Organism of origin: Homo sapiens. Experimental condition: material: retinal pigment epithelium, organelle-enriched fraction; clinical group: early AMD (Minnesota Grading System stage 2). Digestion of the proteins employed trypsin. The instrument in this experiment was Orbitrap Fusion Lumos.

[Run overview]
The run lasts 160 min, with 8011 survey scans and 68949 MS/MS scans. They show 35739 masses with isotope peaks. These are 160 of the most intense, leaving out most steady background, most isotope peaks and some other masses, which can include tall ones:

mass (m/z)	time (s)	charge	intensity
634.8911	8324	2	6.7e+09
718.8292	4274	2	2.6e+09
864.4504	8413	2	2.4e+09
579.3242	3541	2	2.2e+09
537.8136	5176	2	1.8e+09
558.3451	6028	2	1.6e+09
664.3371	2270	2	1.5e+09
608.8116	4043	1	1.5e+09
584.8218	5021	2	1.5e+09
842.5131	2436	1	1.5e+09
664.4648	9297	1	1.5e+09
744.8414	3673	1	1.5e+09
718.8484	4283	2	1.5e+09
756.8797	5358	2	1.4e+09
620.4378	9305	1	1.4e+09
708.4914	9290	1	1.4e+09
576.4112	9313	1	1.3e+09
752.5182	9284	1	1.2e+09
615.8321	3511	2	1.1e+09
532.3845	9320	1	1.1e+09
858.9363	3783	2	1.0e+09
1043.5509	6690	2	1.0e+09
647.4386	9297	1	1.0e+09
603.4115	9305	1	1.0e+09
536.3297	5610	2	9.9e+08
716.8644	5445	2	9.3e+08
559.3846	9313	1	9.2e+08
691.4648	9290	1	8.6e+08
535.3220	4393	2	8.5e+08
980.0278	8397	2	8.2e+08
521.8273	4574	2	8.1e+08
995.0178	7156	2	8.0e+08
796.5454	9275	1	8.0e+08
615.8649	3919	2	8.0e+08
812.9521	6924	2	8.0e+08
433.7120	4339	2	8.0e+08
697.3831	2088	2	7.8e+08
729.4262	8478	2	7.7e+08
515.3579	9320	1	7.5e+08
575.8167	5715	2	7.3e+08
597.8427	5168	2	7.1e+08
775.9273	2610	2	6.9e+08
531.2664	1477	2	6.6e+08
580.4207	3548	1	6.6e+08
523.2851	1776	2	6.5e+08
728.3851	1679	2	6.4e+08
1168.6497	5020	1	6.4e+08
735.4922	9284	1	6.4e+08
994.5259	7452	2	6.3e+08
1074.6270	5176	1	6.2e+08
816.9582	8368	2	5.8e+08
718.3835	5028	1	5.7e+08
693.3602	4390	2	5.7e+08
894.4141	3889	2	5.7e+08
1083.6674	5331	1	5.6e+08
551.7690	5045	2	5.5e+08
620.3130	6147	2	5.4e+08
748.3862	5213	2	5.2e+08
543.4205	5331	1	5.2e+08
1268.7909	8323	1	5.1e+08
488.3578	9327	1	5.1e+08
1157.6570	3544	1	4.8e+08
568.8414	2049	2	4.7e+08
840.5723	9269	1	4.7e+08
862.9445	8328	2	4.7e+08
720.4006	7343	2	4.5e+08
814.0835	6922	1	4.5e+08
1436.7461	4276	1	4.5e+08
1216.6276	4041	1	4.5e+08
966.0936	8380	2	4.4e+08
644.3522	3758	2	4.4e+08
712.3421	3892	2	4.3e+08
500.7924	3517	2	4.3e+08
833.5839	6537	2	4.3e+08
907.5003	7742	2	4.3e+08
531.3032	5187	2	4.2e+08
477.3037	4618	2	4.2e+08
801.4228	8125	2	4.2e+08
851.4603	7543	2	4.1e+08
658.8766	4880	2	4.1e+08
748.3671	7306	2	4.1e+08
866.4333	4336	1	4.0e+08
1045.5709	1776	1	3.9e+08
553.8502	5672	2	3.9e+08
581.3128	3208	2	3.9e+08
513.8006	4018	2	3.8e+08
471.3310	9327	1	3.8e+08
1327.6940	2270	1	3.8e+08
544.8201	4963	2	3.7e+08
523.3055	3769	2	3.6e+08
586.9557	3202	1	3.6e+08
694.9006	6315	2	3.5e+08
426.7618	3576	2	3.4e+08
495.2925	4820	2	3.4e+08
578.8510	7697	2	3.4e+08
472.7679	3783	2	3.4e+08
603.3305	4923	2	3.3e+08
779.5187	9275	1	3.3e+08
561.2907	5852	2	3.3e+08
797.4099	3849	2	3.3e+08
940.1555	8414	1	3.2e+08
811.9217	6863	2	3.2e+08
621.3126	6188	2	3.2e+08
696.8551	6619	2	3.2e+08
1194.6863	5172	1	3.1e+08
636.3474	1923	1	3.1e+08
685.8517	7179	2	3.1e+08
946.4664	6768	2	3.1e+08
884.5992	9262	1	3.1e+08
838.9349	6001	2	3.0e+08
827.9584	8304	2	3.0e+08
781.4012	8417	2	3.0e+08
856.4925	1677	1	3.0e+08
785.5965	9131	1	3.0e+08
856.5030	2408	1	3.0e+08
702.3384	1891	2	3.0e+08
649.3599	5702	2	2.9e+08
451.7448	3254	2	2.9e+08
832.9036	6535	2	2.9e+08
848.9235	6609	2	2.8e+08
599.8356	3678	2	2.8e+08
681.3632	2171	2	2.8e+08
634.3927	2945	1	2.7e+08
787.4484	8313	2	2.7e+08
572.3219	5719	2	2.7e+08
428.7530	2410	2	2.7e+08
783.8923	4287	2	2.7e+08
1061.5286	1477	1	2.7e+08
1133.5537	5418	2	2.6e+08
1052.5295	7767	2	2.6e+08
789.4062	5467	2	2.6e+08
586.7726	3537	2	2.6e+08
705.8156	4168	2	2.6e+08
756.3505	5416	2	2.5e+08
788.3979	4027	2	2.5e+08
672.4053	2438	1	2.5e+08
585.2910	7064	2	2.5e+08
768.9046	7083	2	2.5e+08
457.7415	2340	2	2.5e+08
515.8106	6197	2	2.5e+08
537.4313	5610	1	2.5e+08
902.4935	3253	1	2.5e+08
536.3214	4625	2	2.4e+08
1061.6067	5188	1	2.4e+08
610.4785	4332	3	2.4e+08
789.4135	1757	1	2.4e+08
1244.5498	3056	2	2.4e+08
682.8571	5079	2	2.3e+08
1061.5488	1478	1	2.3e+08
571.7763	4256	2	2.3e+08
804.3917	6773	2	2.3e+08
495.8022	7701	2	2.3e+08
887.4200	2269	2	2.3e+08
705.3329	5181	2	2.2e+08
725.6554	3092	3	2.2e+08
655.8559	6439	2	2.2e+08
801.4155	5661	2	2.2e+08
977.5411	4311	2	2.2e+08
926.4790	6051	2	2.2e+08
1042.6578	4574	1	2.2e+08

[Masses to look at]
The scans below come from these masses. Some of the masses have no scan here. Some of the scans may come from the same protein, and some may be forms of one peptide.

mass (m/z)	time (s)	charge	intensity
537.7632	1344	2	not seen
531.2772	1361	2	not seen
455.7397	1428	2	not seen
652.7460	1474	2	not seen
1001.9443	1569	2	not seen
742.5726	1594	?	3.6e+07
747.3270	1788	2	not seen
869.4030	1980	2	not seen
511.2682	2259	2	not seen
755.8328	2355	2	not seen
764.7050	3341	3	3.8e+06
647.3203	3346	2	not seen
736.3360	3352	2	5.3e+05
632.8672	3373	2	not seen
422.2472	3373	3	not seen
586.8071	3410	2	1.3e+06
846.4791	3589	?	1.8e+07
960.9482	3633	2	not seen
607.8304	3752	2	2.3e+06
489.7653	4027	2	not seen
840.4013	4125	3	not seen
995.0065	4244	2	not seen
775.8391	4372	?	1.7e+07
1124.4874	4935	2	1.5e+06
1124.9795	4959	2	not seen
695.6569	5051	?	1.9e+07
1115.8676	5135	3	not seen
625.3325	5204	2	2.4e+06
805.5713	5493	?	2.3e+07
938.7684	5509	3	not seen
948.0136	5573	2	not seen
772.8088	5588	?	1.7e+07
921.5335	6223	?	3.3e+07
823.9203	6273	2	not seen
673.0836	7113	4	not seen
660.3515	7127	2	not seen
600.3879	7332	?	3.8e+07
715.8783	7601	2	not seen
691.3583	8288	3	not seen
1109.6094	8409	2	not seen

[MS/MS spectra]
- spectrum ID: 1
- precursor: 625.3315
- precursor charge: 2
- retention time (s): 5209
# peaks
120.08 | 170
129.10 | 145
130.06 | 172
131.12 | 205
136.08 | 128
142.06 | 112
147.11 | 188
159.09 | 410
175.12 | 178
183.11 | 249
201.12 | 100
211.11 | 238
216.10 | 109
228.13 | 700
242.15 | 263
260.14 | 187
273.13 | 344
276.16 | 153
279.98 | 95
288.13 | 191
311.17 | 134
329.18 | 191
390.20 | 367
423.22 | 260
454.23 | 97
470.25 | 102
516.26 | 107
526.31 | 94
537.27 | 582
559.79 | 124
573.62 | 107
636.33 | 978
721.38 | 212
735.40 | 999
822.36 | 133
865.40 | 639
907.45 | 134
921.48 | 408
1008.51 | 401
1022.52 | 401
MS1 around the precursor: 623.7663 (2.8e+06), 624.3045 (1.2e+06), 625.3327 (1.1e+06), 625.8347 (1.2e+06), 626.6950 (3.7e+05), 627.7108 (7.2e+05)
Best hit: LNTWVVFNEK (secure, 99%)
Marked peaks: {"F immonium": 120.08, "y1-H2O": 129.10, "y1": 147.11, "W immonium": 159.09, "b2-NH3": 211.11, "internal NT": 216.10, "b2": 228.13, "internal TW-CO": 260.14, "y2": 276.16, "internal TW": 288.13, "b3-H2O": 311.17, "b3": 329.18, "y3": 390.20, "y4": 537.27, "y9-H2O²⁺": 559.79, "y5": 636.33, "y6": 735.40, "y7": 921.48, "y8": 1022.52}

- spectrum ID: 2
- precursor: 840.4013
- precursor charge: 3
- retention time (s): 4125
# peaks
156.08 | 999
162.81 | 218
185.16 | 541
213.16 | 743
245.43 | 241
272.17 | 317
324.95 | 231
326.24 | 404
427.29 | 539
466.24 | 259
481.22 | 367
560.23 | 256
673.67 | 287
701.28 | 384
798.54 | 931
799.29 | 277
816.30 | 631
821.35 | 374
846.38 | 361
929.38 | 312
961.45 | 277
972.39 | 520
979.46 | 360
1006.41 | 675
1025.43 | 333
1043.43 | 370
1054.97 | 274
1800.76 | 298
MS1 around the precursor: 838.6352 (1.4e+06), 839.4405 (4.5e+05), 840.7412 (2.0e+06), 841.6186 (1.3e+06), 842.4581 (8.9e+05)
Best hit: LVLTPPAGAGPSGETGAAGVDGGC[Carbamidomethyl]GGR[Deamidated]H (uncertain, 40%)
Marked peaks: {"y1": 156.08, "a2": 185.16, "b2": 213.16, "b3": 326.24, "b4": 427.29, "y7": 701.28, "y8": 816.30, "y10": 972.39, "y11-H2O": 1025.43, "y11": 1043.43}

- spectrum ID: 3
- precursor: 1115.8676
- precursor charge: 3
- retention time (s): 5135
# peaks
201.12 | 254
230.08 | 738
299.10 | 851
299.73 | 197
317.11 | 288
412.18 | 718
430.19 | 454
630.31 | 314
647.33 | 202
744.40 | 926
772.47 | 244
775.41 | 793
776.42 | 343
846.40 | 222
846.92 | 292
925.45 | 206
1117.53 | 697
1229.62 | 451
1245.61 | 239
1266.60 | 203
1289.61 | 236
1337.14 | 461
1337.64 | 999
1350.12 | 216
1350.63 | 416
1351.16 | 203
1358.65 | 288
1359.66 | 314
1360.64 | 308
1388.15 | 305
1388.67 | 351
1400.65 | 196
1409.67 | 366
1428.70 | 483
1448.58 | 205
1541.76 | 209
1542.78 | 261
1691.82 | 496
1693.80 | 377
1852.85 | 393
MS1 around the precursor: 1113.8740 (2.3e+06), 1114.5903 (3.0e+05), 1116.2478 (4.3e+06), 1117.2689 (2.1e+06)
Best hit: NDSLVTPSPQQAR[Deamidated]VC[Carbamidomethyl]PPHMLPEDGANLSSAR (favoured, 70%) / NDSLVTPSPQ[Deamidated]QARVC[Carbamidomethyl]PPHMLPEDGANLSSAR (outside chance, 10%) / NDSLVTPSPQQ[Deamidated]ARVC[Carbamidomethyl]PPHMLPEDGANLSSAR (outside chance, 5%)
Localization is not certain.
Marked peaks under the best match: {"internal SL": 201.12, "b2": 230.08, "b3-H2O": 299.10, "b3": 317.11, "b4-H2O": 412.18, "b4": 430.19, "b6": 630.31, "y8": 775.41, "y16²⁺": 846.40, "y12": 1229.62, "y23²⁺": 1266.60, "b25²⁺": 1350.12, "b25²⁺+i": 1350.63, "y25²⁺": 1358.65, "y13": 1360.64, "y26-NH3²⁺": 1400.65, "y16": 1691.82}

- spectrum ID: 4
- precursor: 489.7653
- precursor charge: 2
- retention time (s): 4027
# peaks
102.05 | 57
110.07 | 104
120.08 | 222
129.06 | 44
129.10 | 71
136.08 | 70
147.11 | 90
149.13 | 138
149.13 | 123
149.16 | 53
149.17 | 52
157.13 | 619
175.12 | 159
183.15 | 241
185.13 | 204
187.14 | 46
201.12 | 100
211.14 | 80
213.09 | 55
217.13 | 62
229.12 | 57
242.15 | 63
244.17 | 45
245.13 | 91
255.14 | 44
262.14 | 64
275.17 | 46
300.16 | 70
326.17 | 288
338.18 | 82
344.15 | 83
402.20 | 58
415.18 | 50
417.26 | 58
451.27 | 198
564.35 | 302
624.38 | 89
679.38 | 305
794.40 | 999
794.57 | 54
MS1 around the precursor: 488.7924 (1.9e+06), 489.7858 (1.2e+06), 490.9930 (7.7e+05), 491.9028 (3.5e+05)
Best hit: ALDDIIYR (secure, 99%)
Marked peaks: {"Y immonium": 136.08, "a2": 157.13, "y1": 175.12, "b2": 185.13, "internal LD-CO": 201.12, "internal LD": 229.12, "b3": 300.16, "y2": 338.18, "internal LDD": 344.15, "b4": 415.18, "y3": 451.27, "y4": 564.35, "y5": 679.38, "y6": 794.40}

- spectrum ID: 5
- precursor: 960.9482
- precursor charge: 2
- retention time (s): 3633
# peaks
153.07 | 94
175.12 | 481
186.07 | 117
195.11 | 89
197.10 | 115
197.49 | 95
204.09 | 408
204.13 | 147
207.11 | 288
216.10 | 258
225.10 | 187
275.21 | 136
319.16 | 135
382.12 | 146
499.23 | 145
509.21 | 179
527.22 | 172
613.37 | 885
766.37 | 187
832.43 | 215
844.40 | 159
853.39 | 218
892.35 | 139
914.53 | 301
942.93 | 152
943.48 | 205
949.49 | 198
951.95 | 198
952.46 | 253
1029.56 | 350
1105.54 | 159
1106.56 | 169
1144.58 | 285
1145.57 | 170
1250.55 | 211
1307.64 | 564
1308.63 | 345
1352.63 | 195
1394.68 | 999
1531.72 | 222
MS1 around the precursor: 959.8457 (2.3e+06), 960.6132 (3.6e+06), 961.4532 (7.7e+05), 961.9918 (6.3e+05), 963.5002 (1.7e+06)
Best hit: SQSSHSYDDSTLPLIDR (secure, 99%)
Marked peaks: {"y1": 175.12, "b2": 216.10, "internal SH": 225.10, "a5": 499.23, "b5-H2O": 509.21, "b5": 527.22, "y5": 613.37, "y13²⁺": 766.37, "y15-H2O²⁺": 844.40, "y15²⁺": 853.39, "b8": 892.35, "y8": 914.53, "p-H2O²⁺": 951.95, "p-H2O²⁺+i": 952.46, "y9": 1029.56, "y10": 1144.58, "y11": 1307.64, "y12": 1394.68, "y13": 1531.72}

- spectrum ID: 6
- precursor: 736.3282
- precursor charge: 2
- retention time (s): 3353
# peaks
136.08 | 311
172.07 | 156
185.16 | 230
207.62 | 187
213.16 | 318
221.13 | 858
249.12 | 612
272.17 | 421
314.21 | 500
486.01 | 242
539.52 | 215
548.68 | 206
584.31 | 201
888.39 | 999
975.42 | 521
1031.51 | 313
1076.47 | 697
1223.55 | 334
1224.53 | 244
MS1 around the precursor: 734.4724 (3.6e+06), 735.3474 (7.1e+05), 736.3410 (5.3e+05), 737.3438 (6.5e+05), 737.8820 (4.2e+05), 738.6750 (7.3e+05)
Best hit: TFFTSPC[Carbamidomethyl]TEEPR (probable, 90%)
Marked peaks: {"a2": 221.13, "b2": 249.12, "y2": 272.17, "y7": 888.39, "y8": 975.42, "y9": 1076.47}

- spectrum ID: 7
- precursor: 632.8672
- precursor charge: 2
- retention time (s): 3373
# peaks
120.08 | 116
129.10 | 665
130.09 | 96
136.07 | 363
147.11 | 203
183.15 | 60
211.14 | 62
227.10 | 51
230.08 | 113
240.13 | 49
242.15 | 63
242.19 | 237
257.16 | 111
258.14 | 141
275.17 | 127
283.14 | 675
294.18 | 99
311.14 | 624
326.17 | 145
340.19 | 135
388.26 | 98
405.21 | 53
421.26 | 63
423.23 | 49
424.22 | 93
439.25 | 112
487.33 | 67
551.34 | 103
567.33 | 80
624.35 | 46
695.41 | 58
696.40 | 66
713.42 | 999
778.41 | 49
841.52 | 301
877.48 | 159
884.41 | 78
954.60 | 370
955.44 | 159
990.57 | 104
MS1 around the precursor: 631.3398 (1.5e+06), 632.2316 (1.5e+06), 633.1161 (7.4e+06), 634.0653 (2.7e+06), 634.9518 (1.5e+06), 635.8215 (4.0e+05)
Best hit: YFLKPEVLQK (secure, 99%)
Marked peaks: {"F immonium": 120.08, "y1-H2O": 129.10, "y1-NH3": 130.09, "Y immonium": 136.07, "y1": 147.11, "internal PE": 227.10, "internal LQ": 242.15, "internal LK": 242.19, "y2-H2O": 257.16, "y2-NH3": 258.14, "y2": 275.17, "a2": 283.14, "b2": 311.14, "internal PEV": 326.17, "y3": 388.26, "y7²⁺": 421.26, "b3": 424.22, "internal PEVL": 439.25, "y4": 487.33, "y9²⁺": 551.34, "p-NH3²⁺": 624.35, "y6-H2O": 695.41, "y6-NH3": 696.40, "y6": 713.42, "b6": 778.41, "y7": 841.52, "b7": 877.48, "y8": 954.60, "b8": 990.57}

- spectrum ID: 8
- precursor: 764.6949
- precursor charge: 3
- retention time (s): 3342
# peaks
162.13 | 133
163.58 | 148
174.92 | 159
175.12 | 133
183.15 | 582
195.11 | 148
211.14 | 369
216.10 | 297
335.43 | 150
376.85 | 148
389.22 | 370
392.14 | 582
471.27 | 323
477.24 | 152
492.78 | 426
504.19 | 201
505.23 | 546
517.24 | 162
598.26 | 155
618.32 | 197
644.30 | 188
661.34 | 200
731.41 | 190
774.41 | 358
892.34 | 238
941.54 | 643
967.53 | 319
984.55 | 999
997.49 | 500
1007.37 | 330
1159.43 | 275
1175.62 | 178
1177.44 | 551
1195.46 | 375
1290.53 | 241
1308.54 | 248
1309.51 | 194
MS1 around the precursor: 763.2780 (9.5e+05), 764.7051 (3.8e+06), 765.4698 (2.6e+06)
Best hit: SQSSHSYDDSTLPLIDR[Deamidated]NQK (uncertain, 40%)
Marked peaks: {"internal LP-CO": 183.15, "y3²⁺": 195.11, "internal LP": 211.14, "b2": 216.10, "y3": 389.22, "y8²⁺": 492.78, "b9²⁺": 504.19, "y5-NH3": 644.30, "y6": 774.41, "b8": 892.34, "y8-NH3": 967.53, "y8": 984.55, "b9": 1007.37, "b11-H2O": 1177.44, "b11": 1195.46, "b12-H2O": 1290.53, "b12": 1308.54}

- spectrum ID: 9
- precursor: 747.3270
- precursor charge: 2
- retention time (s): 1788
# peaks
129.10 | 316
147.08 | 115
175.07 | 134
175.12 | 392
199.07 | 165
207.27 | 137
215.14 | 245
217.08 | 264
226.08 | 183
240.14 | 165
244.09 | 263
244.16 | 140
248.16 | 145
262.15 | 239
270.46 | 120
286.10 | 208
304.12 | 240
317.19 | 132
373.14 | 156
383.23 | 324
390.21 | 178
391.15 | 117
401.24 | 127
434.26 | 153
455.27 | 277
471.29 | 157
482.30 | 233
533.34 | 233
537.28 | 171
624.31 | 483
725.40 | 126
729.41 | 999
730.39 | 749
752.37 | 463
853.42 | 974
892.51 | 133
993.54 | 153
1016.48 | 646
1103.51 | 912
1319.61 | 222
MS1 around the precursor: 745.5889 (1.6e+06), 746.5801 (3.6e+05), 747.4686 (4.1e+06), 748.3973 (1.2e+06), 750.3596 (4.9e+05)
Best hit: SSSESYTQSFQSR (secure, 99%)
Marked peaks: {"a2": 147.08, "b2": 175.07, "y1": 175.12, "internal SE-H2O": 199.07, "internal SE": 217.08, "b3-H2O": 244.09, "y2": 262.15, "internal SSE-H2O": 286.10, "internal SSE": 304.12, "b4-H2O": 373.14, "y3": 390.21, "b4": 391.15, "y4": 537.28, "y5": 624.31, "y6": 752.37, "y7": 853.42, "y8": 1016.48, "y9": 1103.51}

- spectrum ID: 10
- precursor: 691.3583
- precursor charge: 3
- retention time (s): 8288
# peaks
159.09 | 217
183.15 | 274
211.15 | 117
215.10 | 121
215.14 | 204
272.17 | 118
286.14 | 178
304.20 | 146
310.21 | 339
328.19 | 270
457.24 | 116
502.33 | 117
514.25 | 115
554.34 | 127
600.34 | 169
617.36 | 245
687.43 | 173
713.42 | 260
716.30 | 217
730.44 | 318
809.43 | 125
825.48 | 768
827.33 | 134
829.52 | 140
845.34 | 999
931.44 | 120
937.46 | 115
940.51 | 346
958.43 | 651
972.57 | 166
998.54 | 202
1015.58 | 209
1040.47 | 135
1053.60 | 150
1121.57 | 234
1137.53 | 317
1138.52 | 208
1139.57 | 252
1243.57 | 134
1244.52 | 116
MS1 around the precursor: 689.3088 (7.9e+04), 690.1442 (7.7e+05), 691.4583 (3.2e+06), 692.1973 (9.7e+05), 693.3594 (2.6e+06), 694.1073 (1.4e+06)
Best hit: GHYTEGAELVDAVLDVVR[Deamidated]K (favoured, 80%)
Marked peaks: {"internal VD": 215.10, "internal VDA": 286.14, "y2": 304.20, "internal LVD": 328.19, "y4": 502.33, "y5-NH3": 600.34, "y5": 617.36, "y6-NH3": 713.42, "b7": 716.30, "y6": 730.44, "b8-H2O": 827.33, "y7": 829.52, "b8": 845.34, "b9": 958.43, "y9-NH3": 998.54, "y9": 1015.58, "b12": 1243.57}

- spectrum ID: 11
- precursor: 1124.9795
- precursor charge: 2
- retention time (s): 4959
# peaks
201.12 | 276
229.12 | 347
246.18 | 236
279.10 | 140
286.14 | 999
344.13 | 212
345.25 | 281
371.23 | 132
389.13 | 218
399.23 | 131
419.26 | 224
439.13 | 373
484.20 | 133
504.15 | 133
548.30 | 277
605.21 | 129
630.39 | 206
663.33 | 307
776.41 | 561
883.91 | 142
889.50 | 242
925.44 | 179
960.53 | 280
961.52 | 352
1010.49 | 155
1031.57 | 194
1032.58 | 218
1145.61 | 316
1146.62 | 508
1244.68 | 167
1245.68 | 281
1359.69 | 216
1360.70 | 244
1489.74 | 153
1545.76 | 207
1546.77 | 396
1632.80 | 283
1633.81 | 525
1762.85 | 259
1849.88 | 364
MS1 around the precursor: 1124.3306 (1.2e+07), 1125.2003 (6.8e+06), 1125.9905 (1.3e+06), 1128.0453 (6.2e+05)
Best hit: YDC[Carbamidomethyl]PMDSSSSRDTDWVVVK via the M+2 peak (favoured, 65%)
Marked peaks: {"y2": 246.18, "b2": 279.10, "y3": 345.25, "b3": 439.13, "y5": 630.39, "y12-H2O": 1360.70}

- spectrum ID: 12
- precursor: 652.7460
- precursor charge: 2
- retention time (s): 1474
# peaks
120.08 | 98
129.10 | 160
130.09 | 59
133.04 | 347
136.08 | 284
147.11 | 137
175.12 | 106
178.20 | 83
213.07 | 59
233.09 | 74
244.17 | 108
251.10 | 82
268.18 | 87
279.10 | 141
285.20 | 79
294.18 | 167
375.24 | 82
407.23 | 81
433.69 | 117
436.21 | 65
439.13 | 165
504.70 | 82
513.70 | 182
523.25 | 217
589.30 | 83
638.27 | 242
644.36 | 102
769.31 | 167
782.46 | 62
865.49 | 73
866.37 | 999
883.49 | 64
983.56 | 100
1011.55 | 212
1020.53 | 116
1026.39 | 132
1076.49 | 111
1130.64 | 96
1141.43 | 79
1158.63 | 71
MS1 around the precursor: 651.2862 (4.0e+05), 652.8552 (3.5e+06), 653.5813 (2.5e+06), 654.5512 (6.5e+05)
Best hit: YDC[Carbamidomethyl]PMDSSSSR (secure, 99%)
Marked peaks: {"C(cam) immonium": 133.04, "Y immonium": 136.08, "y1": 175.12, "a2": 251.10, "b2": 279.10, "y8²⁺": 433.69, "y4": 436.21, "b3": 439.13, "y9-H2O²⁺": 504.70, "y9²⁺": 513.70, "y5": 523.25, "y6": 638.27, "y7": 769.31, "y8": 866.37, "y9": 1026.39, "y10": 1141.43}

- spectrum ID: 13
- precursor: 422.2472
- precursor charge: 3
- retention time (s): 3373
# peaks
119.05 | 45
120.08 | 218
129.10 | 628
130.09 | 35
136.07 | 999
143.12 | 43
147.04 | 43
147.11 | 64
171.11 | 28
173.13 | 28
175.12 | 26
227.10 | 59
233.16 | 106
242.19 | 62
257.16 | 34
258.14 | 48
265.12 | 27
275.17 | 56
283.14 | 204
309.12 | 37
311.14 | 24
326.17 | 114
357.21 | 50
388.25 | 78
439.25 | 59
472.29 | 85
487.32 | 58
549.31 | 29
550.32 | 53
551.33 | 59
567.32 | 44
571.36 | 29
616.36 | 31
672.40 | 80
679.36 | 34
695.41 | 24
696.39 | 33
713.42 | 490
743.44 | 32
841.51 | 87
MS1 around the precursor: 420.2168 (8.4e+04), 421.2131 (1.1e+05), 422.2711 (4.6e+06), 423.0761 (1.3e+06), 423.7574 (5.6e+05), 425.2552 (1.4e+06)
Same neutral mass as scan 7, in a different charge state and at about the same time. Recurring here: scan 7's b2, y1, y2, y3, y4, y6, y7 and y9²⁺.
Best hit: YFLKPEVLQK (secure, 99%)
Marked peaks: {"F immonium": 120.08, "y1-H2O": 129.10, "y1-NH3": 130.09, "Y immonium": 136.07, "y1": 147.11, "internal PE": 227.10, "internal LK": 242.19, "y2-H2O": 257.16, "y2-NH3": 258.14, "y2": 275.17, "a2": 283.14, "b2": 311.14, "internal PEV": 326.17, "y6²⁺": 357.21, "y3": 388.25, "internal PEVL": 439.25, "y4": 487.32, "y9²⁺": 551.33, "y5": 616.36, "y6-H2O": 695.41, "y6-NH3": 696.39, "y6": 713.42, "y7": 841.51}

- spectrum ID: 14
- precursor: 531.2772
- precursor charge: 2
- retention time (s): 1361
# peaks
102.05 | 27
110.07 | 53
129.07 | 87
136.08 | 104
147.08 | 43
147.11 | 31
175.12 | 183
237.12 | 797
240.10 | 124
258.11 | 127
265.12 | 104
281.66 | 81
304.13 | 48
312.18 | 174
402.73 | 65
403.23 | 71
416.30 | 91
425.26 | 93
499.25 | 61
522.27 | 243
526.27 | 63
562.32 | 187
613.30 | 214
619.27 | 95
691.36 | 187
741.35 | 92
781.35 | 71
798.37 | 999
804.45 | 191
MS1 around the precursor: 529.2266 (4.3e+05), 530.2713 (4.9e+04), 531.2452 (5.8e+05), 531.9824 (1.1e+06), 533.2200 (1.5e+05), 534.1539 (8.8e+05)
Best hit: EQIEHLHR (secure, 99%)
Marked peaks: {"a1": 102.05, "H immonium": 110.07, "y1": 175.12, "b2-H2O": 240.10, "b2": 258.11, "y4²⁺": 281.66, "y2": 312.18, "y6²⁺": 402.73, "y3": 425.26, "p-H2O²⁺": 522.27, "y4": 562.32, "b5-H2O": 619.27, "y5": 691.36, "y6": 804.45}

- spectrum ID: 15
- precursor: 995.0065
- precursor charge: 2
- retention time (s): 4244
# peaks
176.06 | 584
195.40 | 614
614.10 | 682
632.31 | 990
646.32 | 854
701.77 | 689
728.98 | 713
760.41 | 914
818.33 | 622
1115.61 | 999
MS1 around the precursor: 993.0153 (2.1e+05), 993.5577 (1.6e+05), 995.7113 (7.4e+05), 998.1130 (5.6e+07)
Best hit: DFQQQQVLELKPMEQK (uncertain, 60%)
Marked peaks: {"y5": 632.31, "y6": 760.41, "y9": 1115.61}

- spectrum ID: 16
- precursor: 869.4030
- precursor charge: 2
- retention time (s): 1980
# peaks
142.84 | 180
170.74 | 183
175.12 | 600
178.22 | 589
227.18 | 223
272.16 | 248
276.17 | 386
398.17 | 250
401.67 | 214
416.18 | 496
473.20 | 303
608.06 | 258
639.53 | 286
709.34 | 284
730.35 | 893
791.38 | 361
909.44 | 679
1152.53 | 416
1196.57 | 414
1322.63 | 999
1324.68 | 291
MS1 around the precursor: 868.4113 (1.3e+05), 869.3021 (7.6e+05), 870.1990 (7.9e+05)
Best hit: MFHGIQDYEENKAR (probable, 90%)
Marked peaks: {"y1": 175.12, "b3-H2O": 398.17, "b3": 416.18, "b4": 473.20, "y12²⁺": 730.35, "y7": 909.44, "y9": 1152.53, "y11": 1322.63}

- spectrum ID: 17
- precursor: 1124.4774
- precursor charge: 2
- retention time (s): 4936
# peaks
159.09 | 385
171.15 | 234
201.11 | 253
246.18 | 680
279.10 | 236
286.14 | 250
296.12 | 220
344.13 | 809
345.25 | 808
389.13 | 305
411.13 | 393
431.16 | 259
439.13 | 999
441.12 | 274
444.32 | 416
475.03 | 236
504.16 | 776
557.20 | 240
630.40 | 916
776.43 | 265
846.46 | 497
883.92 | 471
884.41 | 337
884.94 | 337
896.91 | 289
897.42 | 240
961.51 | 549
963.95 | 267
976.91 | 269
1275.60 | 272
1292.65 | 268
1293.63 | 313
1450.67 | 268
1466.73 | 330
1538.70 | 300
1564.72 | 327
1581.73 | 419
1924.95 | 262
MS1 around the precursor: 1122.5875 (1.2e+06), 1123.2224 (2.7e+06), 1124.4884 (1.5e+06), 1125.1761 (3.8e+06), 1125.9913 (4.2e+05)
Against scan 12, the neutral mass is about 943.46 Da heavier. The peaks in common include that scan's b2 and b3. Shifted by that mass: scan 12's y5 to 1466.73 (y13 here), y6 to 1581.73 (y14 here).
Best hit: YDC[Carbamidomethyl]PMDSSSSR[Deamidated]DTDWVVVK (probable, 90%)
Marked peaks: {"W immonium": 159.09, "y2": 246.18, "b2": 279.10, "internal PMD": 344.13, "y3": 345.25, "internal C[Carbamidomethyl]PM": 389.13, "a3": 411.13, "internal PMDS": 431.16, "b3": 439.13, "y4": 444.32, "internal DC[Carbamidomethyl]PM": 504.16, "y5": 630.40, "y7": 846.46, "y16-NH3²⁺": 896.91, "y8": 961.51, "y17-NH3²⁺": 976.91, "y11-NH3": 1275.60, "y11": 1292.65, "y13": 1466.73, "y14-NH3": 1564.72, "y14": 1581.73}

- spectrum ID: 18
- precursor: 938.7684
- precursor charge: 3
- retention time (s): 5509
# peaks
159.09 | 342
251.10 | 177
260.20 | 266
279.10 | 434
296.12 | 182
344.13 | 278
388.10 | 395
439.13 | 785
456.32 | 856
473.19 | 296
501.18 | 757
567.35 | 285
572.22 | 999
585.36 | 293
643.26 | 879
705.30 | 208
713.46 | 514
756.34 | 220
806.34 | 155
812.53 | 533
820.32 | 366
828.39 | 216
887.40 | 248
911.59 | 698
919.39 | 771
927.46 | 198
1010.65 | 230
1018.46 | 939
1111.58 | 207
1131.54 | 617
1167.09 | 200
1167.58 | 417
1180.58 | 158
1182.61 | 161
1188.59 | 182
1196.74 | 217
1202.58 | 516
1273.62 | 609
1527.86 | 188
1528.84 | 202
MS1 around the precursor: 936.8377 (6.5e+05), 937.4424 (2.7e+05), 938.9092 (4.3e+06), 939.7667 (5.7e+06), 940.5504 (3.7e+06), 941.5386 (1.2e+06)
Best hit: YDC[Carbamidomethyl]PMDSSSSRDTDWVVVKEPVIK via the M+1 peak (probable, 90%)
Marked peaks: {"W immonium": 159.09, "a2": 251.10, "y2": 260.20, "b2": 279.10, "internal PMD": 344.13, "b3": 439.13, "y4": 456.32, "y5-H2O": 567.35, "y5": 585.36, "y6": 713.46, "y7": 812.53, "y8": 911.59, "y9": 1010.65, "y10": 1196.74, "y13": 1527.86}

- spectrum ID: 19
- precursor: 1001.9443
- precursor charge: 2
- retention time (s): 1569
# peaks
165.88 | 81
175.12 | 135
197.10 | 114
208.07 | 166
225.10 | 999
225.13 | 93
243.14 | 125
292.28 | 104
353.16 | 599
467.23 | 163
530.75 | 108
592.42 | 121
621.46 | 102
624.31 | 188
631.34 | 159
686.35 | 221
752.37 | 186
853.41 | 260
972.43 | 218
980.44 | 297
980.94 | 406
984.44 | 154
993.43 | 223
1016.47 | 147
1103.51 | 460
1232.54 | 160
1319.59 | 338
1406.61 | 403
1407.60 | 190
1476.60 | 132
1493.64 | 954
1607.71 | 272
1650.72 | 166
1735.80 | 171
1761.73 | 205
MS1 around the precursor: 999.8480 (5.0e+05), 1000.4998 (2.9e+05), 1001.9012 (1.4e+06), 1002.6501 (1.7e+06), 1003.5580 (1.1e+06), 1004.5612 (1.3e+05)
Against scan 9, the neutral mass is about 509.23 Da heavier. The peaks in common include scan 9's y1, y5, y6, y7, y8 and y9.
Best hit: SHQ[Deamidated]RSSSESYTQSFQSR (probable, 90%)
Marked peaks: {"y1": 175.12, "a2": 197.10, "b2": 225.10, "y5": 624.31, "y6": 752.37, "y7": 853.41, "p-NH3²⁺": 993.43, "y8": 1016.47, "y9": 1103.51, "y10": 1232.54, "y11": 1319.59, "y12": 1406.61, "y13": 1493.64}

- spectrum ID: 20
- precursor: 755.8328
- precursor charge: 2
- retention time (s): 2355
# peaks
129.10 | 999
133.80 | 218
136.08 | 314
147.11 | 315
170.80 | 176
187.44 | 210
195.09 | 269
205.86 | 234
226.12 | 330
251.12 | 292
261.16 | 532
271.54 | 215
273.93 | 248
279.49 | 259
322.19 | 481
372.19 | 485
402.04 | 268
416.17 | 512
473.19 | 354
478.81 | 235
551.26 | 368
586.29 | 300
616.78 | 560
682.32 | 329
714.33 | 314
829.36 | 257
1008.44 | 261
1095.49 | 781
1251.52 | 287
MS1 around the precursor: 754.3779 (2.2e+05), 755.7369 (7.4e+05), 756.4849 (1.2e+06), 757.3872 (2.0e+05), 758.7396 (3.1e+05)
Against scan 16, this peptide measures about 227.14 Da lighter. Shared peaks include that scan's b3 and b4. Moved by the same mass, divided by the ion's charge: scan 16's y11 to 1095.49 (y9 here), y12²⁺ to 616.78 (y10²⁺ here).
Best hit: MFHGIQDYEENK (secure, 99%)
Marked peaks: {"y1-H2O": 129.10, "Y immonium": 136.08, "y1": 147.11, "internal HG": 195.09, "a2": 251.12, "y2": 261.16, "y3-H2O": 372.19, "b3": 416.17, "b4": 473.19, "b5": 586.29, "y10²⁺": 616.78, "b6": 714.33, "b7": 829.36, "y9": 1095.49}

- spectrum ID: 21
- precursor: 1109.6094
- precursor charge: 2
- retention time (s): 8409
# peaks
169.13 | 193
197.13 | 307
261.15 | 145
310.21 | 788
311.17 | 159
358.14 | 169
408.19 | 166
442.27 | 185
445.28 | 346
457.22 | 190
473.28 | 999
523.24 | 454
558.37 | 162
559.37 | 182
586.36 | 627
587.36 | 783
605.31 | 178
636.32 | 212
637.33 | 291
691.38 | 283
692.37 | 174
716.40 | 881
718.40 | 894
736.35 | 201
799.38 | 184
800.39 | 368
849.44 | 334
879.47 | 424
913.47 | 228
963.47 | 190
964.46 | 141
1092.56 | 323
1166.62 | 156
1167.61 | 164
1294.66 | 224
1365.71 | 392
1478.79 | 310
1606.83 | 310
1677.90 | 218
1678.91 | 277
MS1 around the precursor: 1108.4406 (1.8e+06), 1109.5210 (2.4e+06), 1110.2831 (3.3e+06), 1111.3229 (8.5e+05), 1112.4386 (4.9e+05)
Best hit: LVAGSLAGAIAQSSIYPMEVLK (probable, 90%)
Marked peaks: {"internal PME": 358.14, "internal PMEV": 457.22, "y6": 716.40, "y7": 879.47, "y10": 1166.62, "y10+i": 1167.61, "y11": 1294.66, "y12": 1365.71, "y13": 1478.79, "y15": 1606.83, "y16": 1677.90, "y16+i": 1678.91}

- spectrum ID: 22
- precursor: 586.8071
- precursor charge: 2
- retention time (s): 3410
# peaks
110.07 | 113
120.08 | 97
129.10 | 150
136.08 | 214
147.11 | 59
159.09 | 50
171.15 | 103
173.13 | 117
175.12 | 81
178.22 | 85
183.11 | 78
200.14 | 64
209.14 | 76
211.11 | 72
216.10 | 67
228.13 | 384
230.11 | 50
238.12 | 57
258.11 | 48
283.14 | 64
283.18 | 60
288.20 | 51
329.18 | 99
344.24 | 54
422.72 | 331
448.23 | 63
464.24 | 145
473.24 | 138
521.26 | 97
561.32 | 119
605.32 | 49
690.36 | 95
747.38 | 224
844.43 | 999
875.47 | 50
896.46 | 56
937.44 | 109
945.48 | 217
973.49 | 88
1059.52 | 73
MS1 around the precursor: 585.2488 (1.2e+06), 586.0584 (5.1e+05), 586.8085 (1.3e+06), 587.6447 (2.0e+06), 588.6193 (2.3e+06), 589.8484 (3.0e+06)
Best hit: LNTPGELC[Carbamidomethyl]IR (secure, 99%)
Marked peaks: {"y1": 175.12, "a2": 200.14, "b2-NH3": 211.11, "internal NT": 216.10, "b2": 228.13, "y2": 288.20, "b3": 329.18, "y7²⁺": 422.72, "y3": 448.23, "y8-H2O²⁺": 464.24, "y8²⁺": 473.24, "y9-H2O²⁺": 521.26, "y4": 561.32, "y5": 690.36, "y6": 747.38, "y7": 844.43, "y8": 945.48, "y9": 1059.52}

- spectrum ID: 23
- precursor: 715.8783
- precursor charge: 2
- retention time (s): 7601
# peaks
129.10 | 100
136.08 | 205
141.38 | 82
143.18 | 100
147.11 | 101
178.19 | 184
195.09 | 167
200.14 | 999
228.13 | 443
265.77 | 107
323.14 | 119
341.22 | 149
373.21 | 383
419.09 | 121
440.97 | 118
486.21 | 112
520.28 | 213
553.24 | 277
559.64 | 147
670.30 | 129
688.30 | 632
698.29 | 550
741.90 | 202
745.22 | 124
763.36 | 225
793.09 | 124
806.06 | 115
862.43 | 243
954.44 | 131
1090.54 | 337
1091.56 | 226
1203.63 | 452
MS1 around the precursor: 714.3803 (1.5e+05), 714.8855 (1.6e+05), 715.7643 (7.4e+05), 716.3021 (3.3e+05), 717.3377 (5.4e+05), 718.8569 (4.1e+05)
Best hit: NILDLVNEFPEK (secure, 99%)
Marked peaks: {"y1-H2O": 129.10, "y1": 147.11, "a2": 200.14, "b2": 228.13, "b3": 341.22, "y3": 373.21, "y4": 520.28, "y6": 763.36, "y7": 862.43, "y9": 1090.54, "y10": 1203.63}

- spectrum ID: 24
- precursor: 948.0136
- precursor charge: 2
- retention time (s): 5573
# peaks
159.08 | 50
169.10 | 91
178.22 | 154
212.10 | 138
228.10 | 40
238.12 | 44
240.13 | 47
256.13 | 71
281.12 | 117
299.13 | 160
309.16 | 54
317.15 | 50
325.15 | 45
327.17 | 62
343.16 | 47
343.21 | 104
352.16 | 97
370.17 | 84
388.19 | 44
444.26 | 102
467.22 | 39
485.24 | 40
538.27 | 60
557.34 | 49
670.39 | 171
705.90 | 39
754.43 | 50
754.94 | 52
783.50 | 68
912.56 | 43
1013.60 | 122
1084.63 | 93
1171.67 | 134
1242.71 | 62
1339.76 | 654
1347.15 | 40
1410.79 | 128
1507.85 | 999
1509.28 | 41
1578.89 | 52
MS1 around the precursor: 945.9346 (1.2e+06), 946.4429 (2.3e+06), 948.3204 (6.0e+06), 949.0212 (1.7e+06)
Best hit: ASASAPAPASATEILLTPAR (secure, 99%)
Marked peaks: {"b2": 159.08, "internal AP": 169.10, "b3-H2O": 212.10, "internal SAP-H2O": 238.12, "internal APA": 240.13, "internal SAP": 256.13, "b4-H2O": 299.13, "b4": 317.15, "internal ASAP": 327.17, "y3": 343.21, "b5-H2O": 370.17, "b5": 388.19, "y4": 444.26, "b6-H2O": 467.22, "b6": 485.24, "b7-H2O": 538.27, "y5": 557.34, "y13²⁺": 670.39, "y14²⁺": 705.90, "y15²⁺": 754.43, "y15²⁺+i": 754.94, "y7": 783.50, "y8": 912.56, "y9": 1013.60, "y10": 1084.63, "y11": 1171.67, "y12": 1242.71, "y13": 1339.76, "y14": 1410.79, "y15": 1507.85, "y16": 1578.89}

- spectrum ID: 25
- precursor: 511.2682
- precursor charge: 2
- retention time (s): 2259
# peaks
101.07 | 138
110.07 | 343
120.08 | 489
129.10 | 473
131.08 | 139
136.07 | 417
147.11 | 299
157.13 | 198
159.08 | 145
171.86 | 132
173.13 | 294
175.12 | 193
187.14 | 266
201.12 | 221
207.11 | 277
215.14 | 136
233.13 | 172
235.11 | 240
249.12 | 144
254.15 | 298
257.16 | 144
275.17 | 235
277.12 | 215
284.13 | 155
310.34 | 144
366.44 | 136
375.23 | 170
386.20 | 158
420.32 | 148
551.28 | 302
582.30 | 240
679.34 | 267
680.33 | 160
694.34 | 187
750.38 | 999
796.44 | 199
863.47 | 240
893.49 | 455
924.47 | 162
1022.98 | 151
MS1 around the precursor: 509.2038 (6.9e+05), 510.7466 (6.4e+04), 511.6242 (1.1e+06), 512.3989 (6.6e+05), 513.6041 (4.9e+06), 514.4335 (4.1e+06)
Best hit: ASLAQFEQK (secure, 99%)
Marked peaks: {"Q immonium": 101.07, "F immonium": 120.08, "y1-H2O": 129.10, "a2": 131.08, "y1": 147.11, "b2": 159.08, "b3-H2O": 254.15, "y2-H2O": 257.16, "y2": 275.17, "y3-H2O": 386.20, "y4": 551.28, "y5": 679.34, "y6": 750.38}

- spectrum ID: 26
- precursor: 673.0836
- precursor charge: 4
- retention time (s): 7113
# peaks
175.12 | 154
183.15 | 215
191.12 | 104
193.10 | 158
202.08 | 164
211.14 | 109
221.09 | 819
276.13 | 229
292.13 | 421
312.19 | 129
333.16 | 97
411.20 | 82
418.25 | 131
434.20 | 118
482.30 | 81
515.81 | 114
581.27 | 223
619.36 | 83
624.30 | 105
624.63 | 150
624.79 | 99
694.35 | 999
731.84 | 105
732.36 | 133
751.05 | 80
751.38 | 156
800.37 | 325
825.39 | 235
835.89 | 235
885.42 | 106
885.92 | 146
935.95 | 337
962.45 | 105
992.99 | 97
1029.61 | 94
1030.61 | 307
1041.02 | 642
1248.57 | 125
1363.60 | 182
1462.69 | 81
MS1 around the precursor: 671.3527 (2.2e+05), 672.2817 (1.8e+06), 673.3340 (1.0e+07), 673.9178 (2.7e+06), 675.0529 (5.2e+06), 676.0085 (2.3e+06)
Best hit: YGAFGLPITVAHVDGQTHMLFGSDR (secure, 99%)
Marked peaks: {"y1": 175.12, "internal LP-CO": 183.15, "a2": 193.10, "internal LP": 211.14, "b2": 221.09, "internal GAF": 276.13, "b3": 292.13, "internal PIT": 312.19, "internal GAFG": 333.16, "y4": 434.20, "internal PITVA": 482.30, "y5": 581.27, "internal PITVAH": 619.36, "y17³⁺": 624.30, "y17³⁺+i": 624.63, "y11²⁺": 624.79, "y6": 694.35, "y13²⁺": 731.84, "y21³⁺": 751.05, "y21³⁺+i": 751.38, "y14²⁺": 800.37, "y7": 825.39, "y15²⁺": 835.89, "y16²⁺": 885.42, "y16²⁺+i": 885.92, "y17²⁺": 935.95, "y8": 962.45, "y19²⁺": 1041.02, "y11": 1248.57, "y12": 1363.60, "y13": 1462.69}

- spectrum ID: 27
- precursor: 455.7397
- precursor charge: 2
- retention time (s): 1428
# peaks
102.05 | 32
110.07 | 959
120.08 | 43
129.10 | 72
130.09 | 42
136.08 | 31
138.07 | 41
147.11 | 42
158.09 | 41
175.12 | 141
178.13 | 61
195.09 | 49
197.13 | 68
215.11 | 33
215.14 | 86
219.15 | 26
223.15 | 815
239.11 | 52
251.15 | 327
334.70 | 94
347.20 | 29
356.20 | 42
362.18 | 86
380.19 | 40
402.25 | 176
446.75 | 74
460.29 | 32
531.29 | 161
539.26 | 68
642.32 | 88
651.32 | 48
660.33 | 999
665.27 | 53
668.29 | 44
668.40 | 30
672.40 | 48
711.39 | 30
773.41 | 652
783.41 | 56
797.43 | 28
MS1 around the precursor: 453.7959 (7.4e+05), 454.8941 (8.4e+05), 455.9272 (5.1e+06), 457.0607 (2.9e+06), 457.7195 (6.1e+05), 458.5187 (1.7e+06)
Best hit: HIEEGLGR (secure, 99%)
Marked peaks: {"E immonium": 102.05, "H immonium": 110.07, "y1-NH3": 158.09, "y1": 175.12, "y2-NH3": 215.11, "a2": 223.15, "b2": 251.15, "b3-H2O": 362.18, "b3": 380.19, "y4": 402.25, "y6-H2O": 642.32, "y6": 660.33, "y7": 773.41}

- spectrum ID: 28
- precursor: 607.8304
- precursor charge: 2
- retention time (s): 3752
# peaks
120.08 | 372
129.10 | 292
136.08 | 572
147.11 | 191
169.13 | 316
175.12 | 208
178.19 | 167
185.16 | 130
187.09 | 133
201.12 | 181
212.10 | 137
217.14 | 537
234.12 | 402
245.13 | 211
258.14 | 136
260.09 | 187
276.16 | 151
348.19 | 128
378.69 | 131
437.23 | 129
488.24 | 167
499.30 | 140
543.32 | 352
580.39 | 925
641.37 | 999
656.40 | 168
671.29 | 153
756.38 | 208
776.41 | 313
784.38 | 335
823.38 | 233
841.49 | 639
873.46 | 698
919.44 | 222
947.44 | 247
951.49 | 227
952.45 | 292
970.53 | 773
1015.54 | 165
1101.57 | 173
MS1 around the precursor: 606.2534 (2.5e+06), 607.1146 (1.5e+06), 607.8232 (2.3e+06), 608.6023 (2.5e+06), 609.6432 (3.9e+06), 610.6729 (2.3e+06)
Best hit: IMESLPQIQR (secure, 99%)
Marked peaks: {"y1": 175.12, "a2": 217.14, "b2": 245.13, "y5": 641.37, "y7": 841.49, "y8": 970.53, "y9": 1101.57}

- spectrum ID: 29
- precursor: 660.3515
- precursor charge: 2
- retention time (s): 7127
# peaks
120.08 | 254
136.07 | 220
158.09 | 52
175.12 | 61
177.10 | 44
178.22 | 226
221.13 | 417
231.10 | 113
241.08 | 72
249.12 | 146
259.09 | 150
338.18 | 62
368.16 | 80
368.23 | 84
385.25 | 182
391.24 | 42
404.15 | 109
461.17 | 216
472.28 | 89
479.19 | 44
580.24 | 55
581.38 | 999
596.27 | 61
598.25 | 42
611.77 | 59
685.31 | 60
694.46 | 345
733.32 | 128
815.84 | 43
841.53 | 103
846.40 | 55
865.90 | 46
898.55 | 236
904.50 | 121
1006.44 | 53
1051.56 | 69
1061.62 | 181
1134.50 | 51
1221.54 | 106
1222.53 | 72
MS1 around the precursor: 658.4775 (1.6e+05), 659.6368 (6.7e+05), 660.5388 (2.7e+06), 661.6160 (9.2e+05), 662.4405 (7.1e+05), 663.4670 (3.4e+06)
Best hit: EEYGFLPVPLR (secure, 99%)
Marked peaks: {"F immonium": 120.08, "Y immonium": 136.07, "y1-NH3": 158.09, "y1": 175.12, "a2": 231.10, "b2-H2O": 241.08, "b2": 259.09, "internal YGF": 368.16, "y3-NH3": 368.23, "y3": 385.25, "b3-H2O": 404.15, "b4-H2O": 461.17, "y5": 581.38, "y6": 694.46, "y7": 841.53, "y8": 898.55, "y9": 1061.62}

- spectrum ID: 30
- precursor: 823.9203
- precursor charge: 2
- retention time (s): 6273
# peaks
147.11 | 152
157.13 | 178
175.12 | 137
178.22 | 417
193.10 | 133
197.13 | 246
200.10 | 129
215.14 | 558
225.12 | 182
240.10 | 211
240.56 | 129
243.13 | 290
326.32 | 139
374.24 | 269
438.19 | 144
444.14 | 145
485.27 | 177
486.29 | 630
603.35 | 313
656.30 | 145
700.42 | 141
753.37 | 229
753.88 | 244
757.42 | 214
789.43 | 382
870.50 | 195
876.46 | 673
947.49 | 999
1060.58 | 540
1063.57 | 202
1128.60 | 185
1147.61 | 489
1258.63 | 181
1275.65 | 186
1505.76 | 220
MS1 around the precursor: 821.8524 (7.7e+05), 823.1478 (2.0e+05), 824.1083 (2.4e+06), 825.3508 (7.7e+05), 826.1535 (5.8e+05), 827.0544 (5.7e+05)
Best hit: ELEQSLASWTQNLK (secure, 99%)
Marked peaks: {"y1": 147.11, "a2": 215.14, "b2-H2O": 225.12, "b2": 243.13, "y3": 374.24, "y4-NH3": 485.27, "y5": 603.35, "b7-H2O": 753.37, "y6": 789.43, "y7": 876.46, "y8": 947.49, "y9": 1060.58, "y10": 1147.61, "y11-NH3": 1258.63, "y11": 1275.65}

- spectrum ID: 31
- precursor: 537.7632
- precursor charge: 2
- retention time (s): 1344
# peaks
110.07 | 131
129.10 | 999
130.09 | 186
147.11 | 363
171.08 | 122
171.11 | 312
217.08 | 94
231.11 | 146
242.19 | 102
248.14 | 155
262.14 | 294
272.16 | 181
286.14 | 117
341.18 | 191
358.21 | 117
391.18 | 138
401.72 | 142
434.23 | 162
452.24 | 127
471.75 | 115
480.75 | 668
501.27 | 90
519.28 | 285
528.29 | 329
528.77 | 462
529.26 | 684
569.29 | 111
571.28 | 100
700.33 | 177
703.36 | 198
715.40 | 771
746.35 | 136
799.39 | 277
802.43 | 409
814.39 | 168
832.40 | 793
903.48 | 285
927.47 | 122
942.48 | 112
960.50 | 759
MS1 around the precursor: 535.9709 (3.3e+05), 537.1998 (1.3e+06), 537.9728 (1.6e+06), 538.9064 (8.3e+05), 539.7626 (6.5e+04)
Best hit: QFVEHASEK (secure, 99%)
Marked peaks: {"H immonium": 110.07, "y1-H2O": 129.10, "y1-NH3": 130.09, "y1": 147.11, "a2": 248.14, "y5²⁺": 286.14, "b7-H2O²⁺": 391.18, "y4": 434.23, "p-H2O²⁺": 528.77, "p-NH3²⁺": 529.26, "y5": 571.28, "y6": 700.33, "y7": 799.39}
Probably mixed in: IGTSPVKEDK, 2+, precursor 537.29. Ions: b2 171.11, y2 262.14, b3 272.16, y6 715.40, y7 802.43, y8 903.48, b9 927.47, y9 960.50

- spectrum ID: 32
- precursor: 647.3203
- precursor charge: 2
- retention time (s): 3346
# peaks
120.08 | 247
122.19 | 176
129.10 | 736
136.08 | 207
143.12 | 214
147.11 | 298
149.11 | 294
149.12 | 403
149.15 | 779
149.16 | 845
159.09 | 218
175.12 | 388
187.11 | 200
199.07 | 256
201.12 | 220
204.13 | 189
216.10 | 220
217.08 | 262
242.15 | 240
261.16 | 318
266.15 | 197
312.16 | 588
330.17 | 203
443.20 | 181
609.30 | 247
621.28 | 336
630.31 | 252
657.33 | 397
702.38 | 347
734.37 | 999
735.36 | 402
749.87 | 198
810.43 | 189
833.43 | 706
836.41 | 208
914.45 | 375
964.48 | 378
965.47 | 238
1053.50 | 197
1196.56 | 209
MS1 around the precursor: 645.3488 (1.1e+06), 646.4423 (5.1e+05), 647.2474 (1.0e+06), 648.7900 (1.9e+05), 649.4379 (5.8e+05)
Best hit: ESLMVLNSSEGK (secure, 99%)
Marked peaks: {"y1-H2O": 129.10, "y1": 147.11, "y2-NH3": 187.11, "b2-H2O": 199.07, "y2": 204.13, "b2": 217.08, "b3-H2O": 312.16, "b3": 330.17, "b4-H2O": 443.20, "y6": 621.28, "y7": 734.37, "y8": 833.43, "y9": 964.48}

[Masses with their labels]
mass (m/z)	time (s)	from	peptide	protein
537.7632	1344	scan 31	QFVEHASEK	MFN2
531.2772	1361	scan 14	EQIEHLHR	SYNE2
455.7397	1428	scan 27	HIEEGLGR	MFN2
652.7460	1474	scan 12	YDC[Carbamidomethyl]PMDSSSSR	PI4K2A
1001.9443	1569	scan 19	SHQ[Deamidated]RSSSESYTQSFQSR	PI4K2A
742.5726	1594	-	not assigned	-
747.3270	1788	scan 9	SSSESYTQSFQSR	PI4K2A
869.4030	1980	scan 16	MFHGIQDYEENKAR	PHYH
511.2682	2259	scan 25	ASLAQFEQK	SYNE2
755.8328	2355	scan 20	MFHGIQDYEENK	PHYH
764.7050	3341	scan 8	SQSSHSYDDSTLPLIDR[Deamidated]NQK (only a guess)	CTNND1, if the peptide is right
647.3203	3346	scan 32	ESLMVLNSSEGK	SYNE2
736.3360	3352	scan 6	TFFTSPC[Carbamidomethyl]TEEPR	ZDHHC6
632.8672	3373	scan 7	YFLKPEVLQK	NCEH1
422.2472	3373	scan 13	YFLKPEVLQK	NCEH1
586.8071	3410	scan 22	LNTPGELC[Carbamidomethyl]IR	ACSF2
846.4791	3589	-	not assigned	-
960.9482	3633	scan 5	SQSSHSYDDSTLPLIDR	CTNND1
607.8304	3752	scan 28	IMESLPQIQR	SYNE2
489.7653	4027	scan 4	ALDDIIYR	HYCC1
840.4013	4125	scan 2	LVLTPPAGAGPSGETGAAGVDGGC[Carbamidomethyl]GGR[Deamidated]H (only a guess)	LIPE, if the peptide is right
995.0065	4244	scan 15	DFQQQQVLELKPMEQK (uncertain)	SYNE2, if the peptide is right
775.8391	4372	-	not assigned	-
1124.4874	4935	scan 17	YDC[Carbamidomethyl]PMDSSSSR[Deamidated]DTDWVVVK	PI4K2A
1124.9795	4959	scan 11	YDC[Carbamidomethyl]PMDSSSSRDTDWVVVK via the M+2 peak (uncertain)	PI4K2A, if the peptide is right
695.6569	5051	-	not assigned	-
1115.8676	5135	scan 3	NDSLVTPSPQQAR[Deamidated]VC[Carbamidomethyl]PPHMLPEDGANLSSAR (site uncertain)	a variant or close relative of MFF
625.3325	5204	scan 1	LNTWVVFNEK	SYNE2
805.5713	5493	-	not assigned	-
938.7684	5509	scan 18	YDC[Carbamidomethyl]PMDSSSSRDTDWVVVKEPVIK via the M+1 peak	PI4K2A
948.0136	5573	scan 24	ASASAPAPASATEILLTPAR	ITM2C
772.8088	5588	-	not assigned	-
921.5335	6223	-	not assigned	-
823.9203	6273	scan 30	ELEQSLASWTQNLK	SYNE2
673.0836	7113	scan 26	YGAFGLPITVAHVDGQTHMLFGSDR	GSTK1
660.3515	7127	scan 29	EEYGFLPVPLR	COLGALT1
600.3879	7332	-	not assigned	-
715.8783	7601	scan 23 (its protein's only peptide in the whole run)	NILDLVNEFPEK	OXNAD1 (rests on one peptide)
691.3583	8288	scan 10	GHYTEGAELVDAVLDVVR[Deamidated]K (uncertain)	TUBB4A (or a close relative), if the peptide is right
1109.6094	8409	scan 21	LVAGSLAGAIAQSSIYPMEVLK	SLC25A25

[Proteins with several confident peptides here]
- Scans 1, 14, 25, 28, 30 and 32: 6 peptides of Nesprin-2 (SYNE2, Q8WXH0). These scans cover residues 2062-2073, 3878-3887, 5028-5036, 5853-5866, 5889-5896 and 5916-5925 of its 6885 residues. Scan 15 may belong here too.
- Scans 9, 12, 17, 18 and 19: 5 peptides of Phosphatidylinositol 4-kinase type 2-alpha (PI4K2A, Q9BTU6). These scans cover residues 318-341 and 456-472 of its 479 residues. Scan 11 may belong here too.
- Scans 16 and 20: 2 peptides of Phytanoyl-CoA dioxygenase, peroxisomal (PHYH, O14832). These scans cover residues 232-245 of its 338 residues.
- Scans 27 and 31: 2 peptides of Mitofusin-2 (MFN2, O95140). These scans cover residues 469-476 and 664-672 of its 757 residues.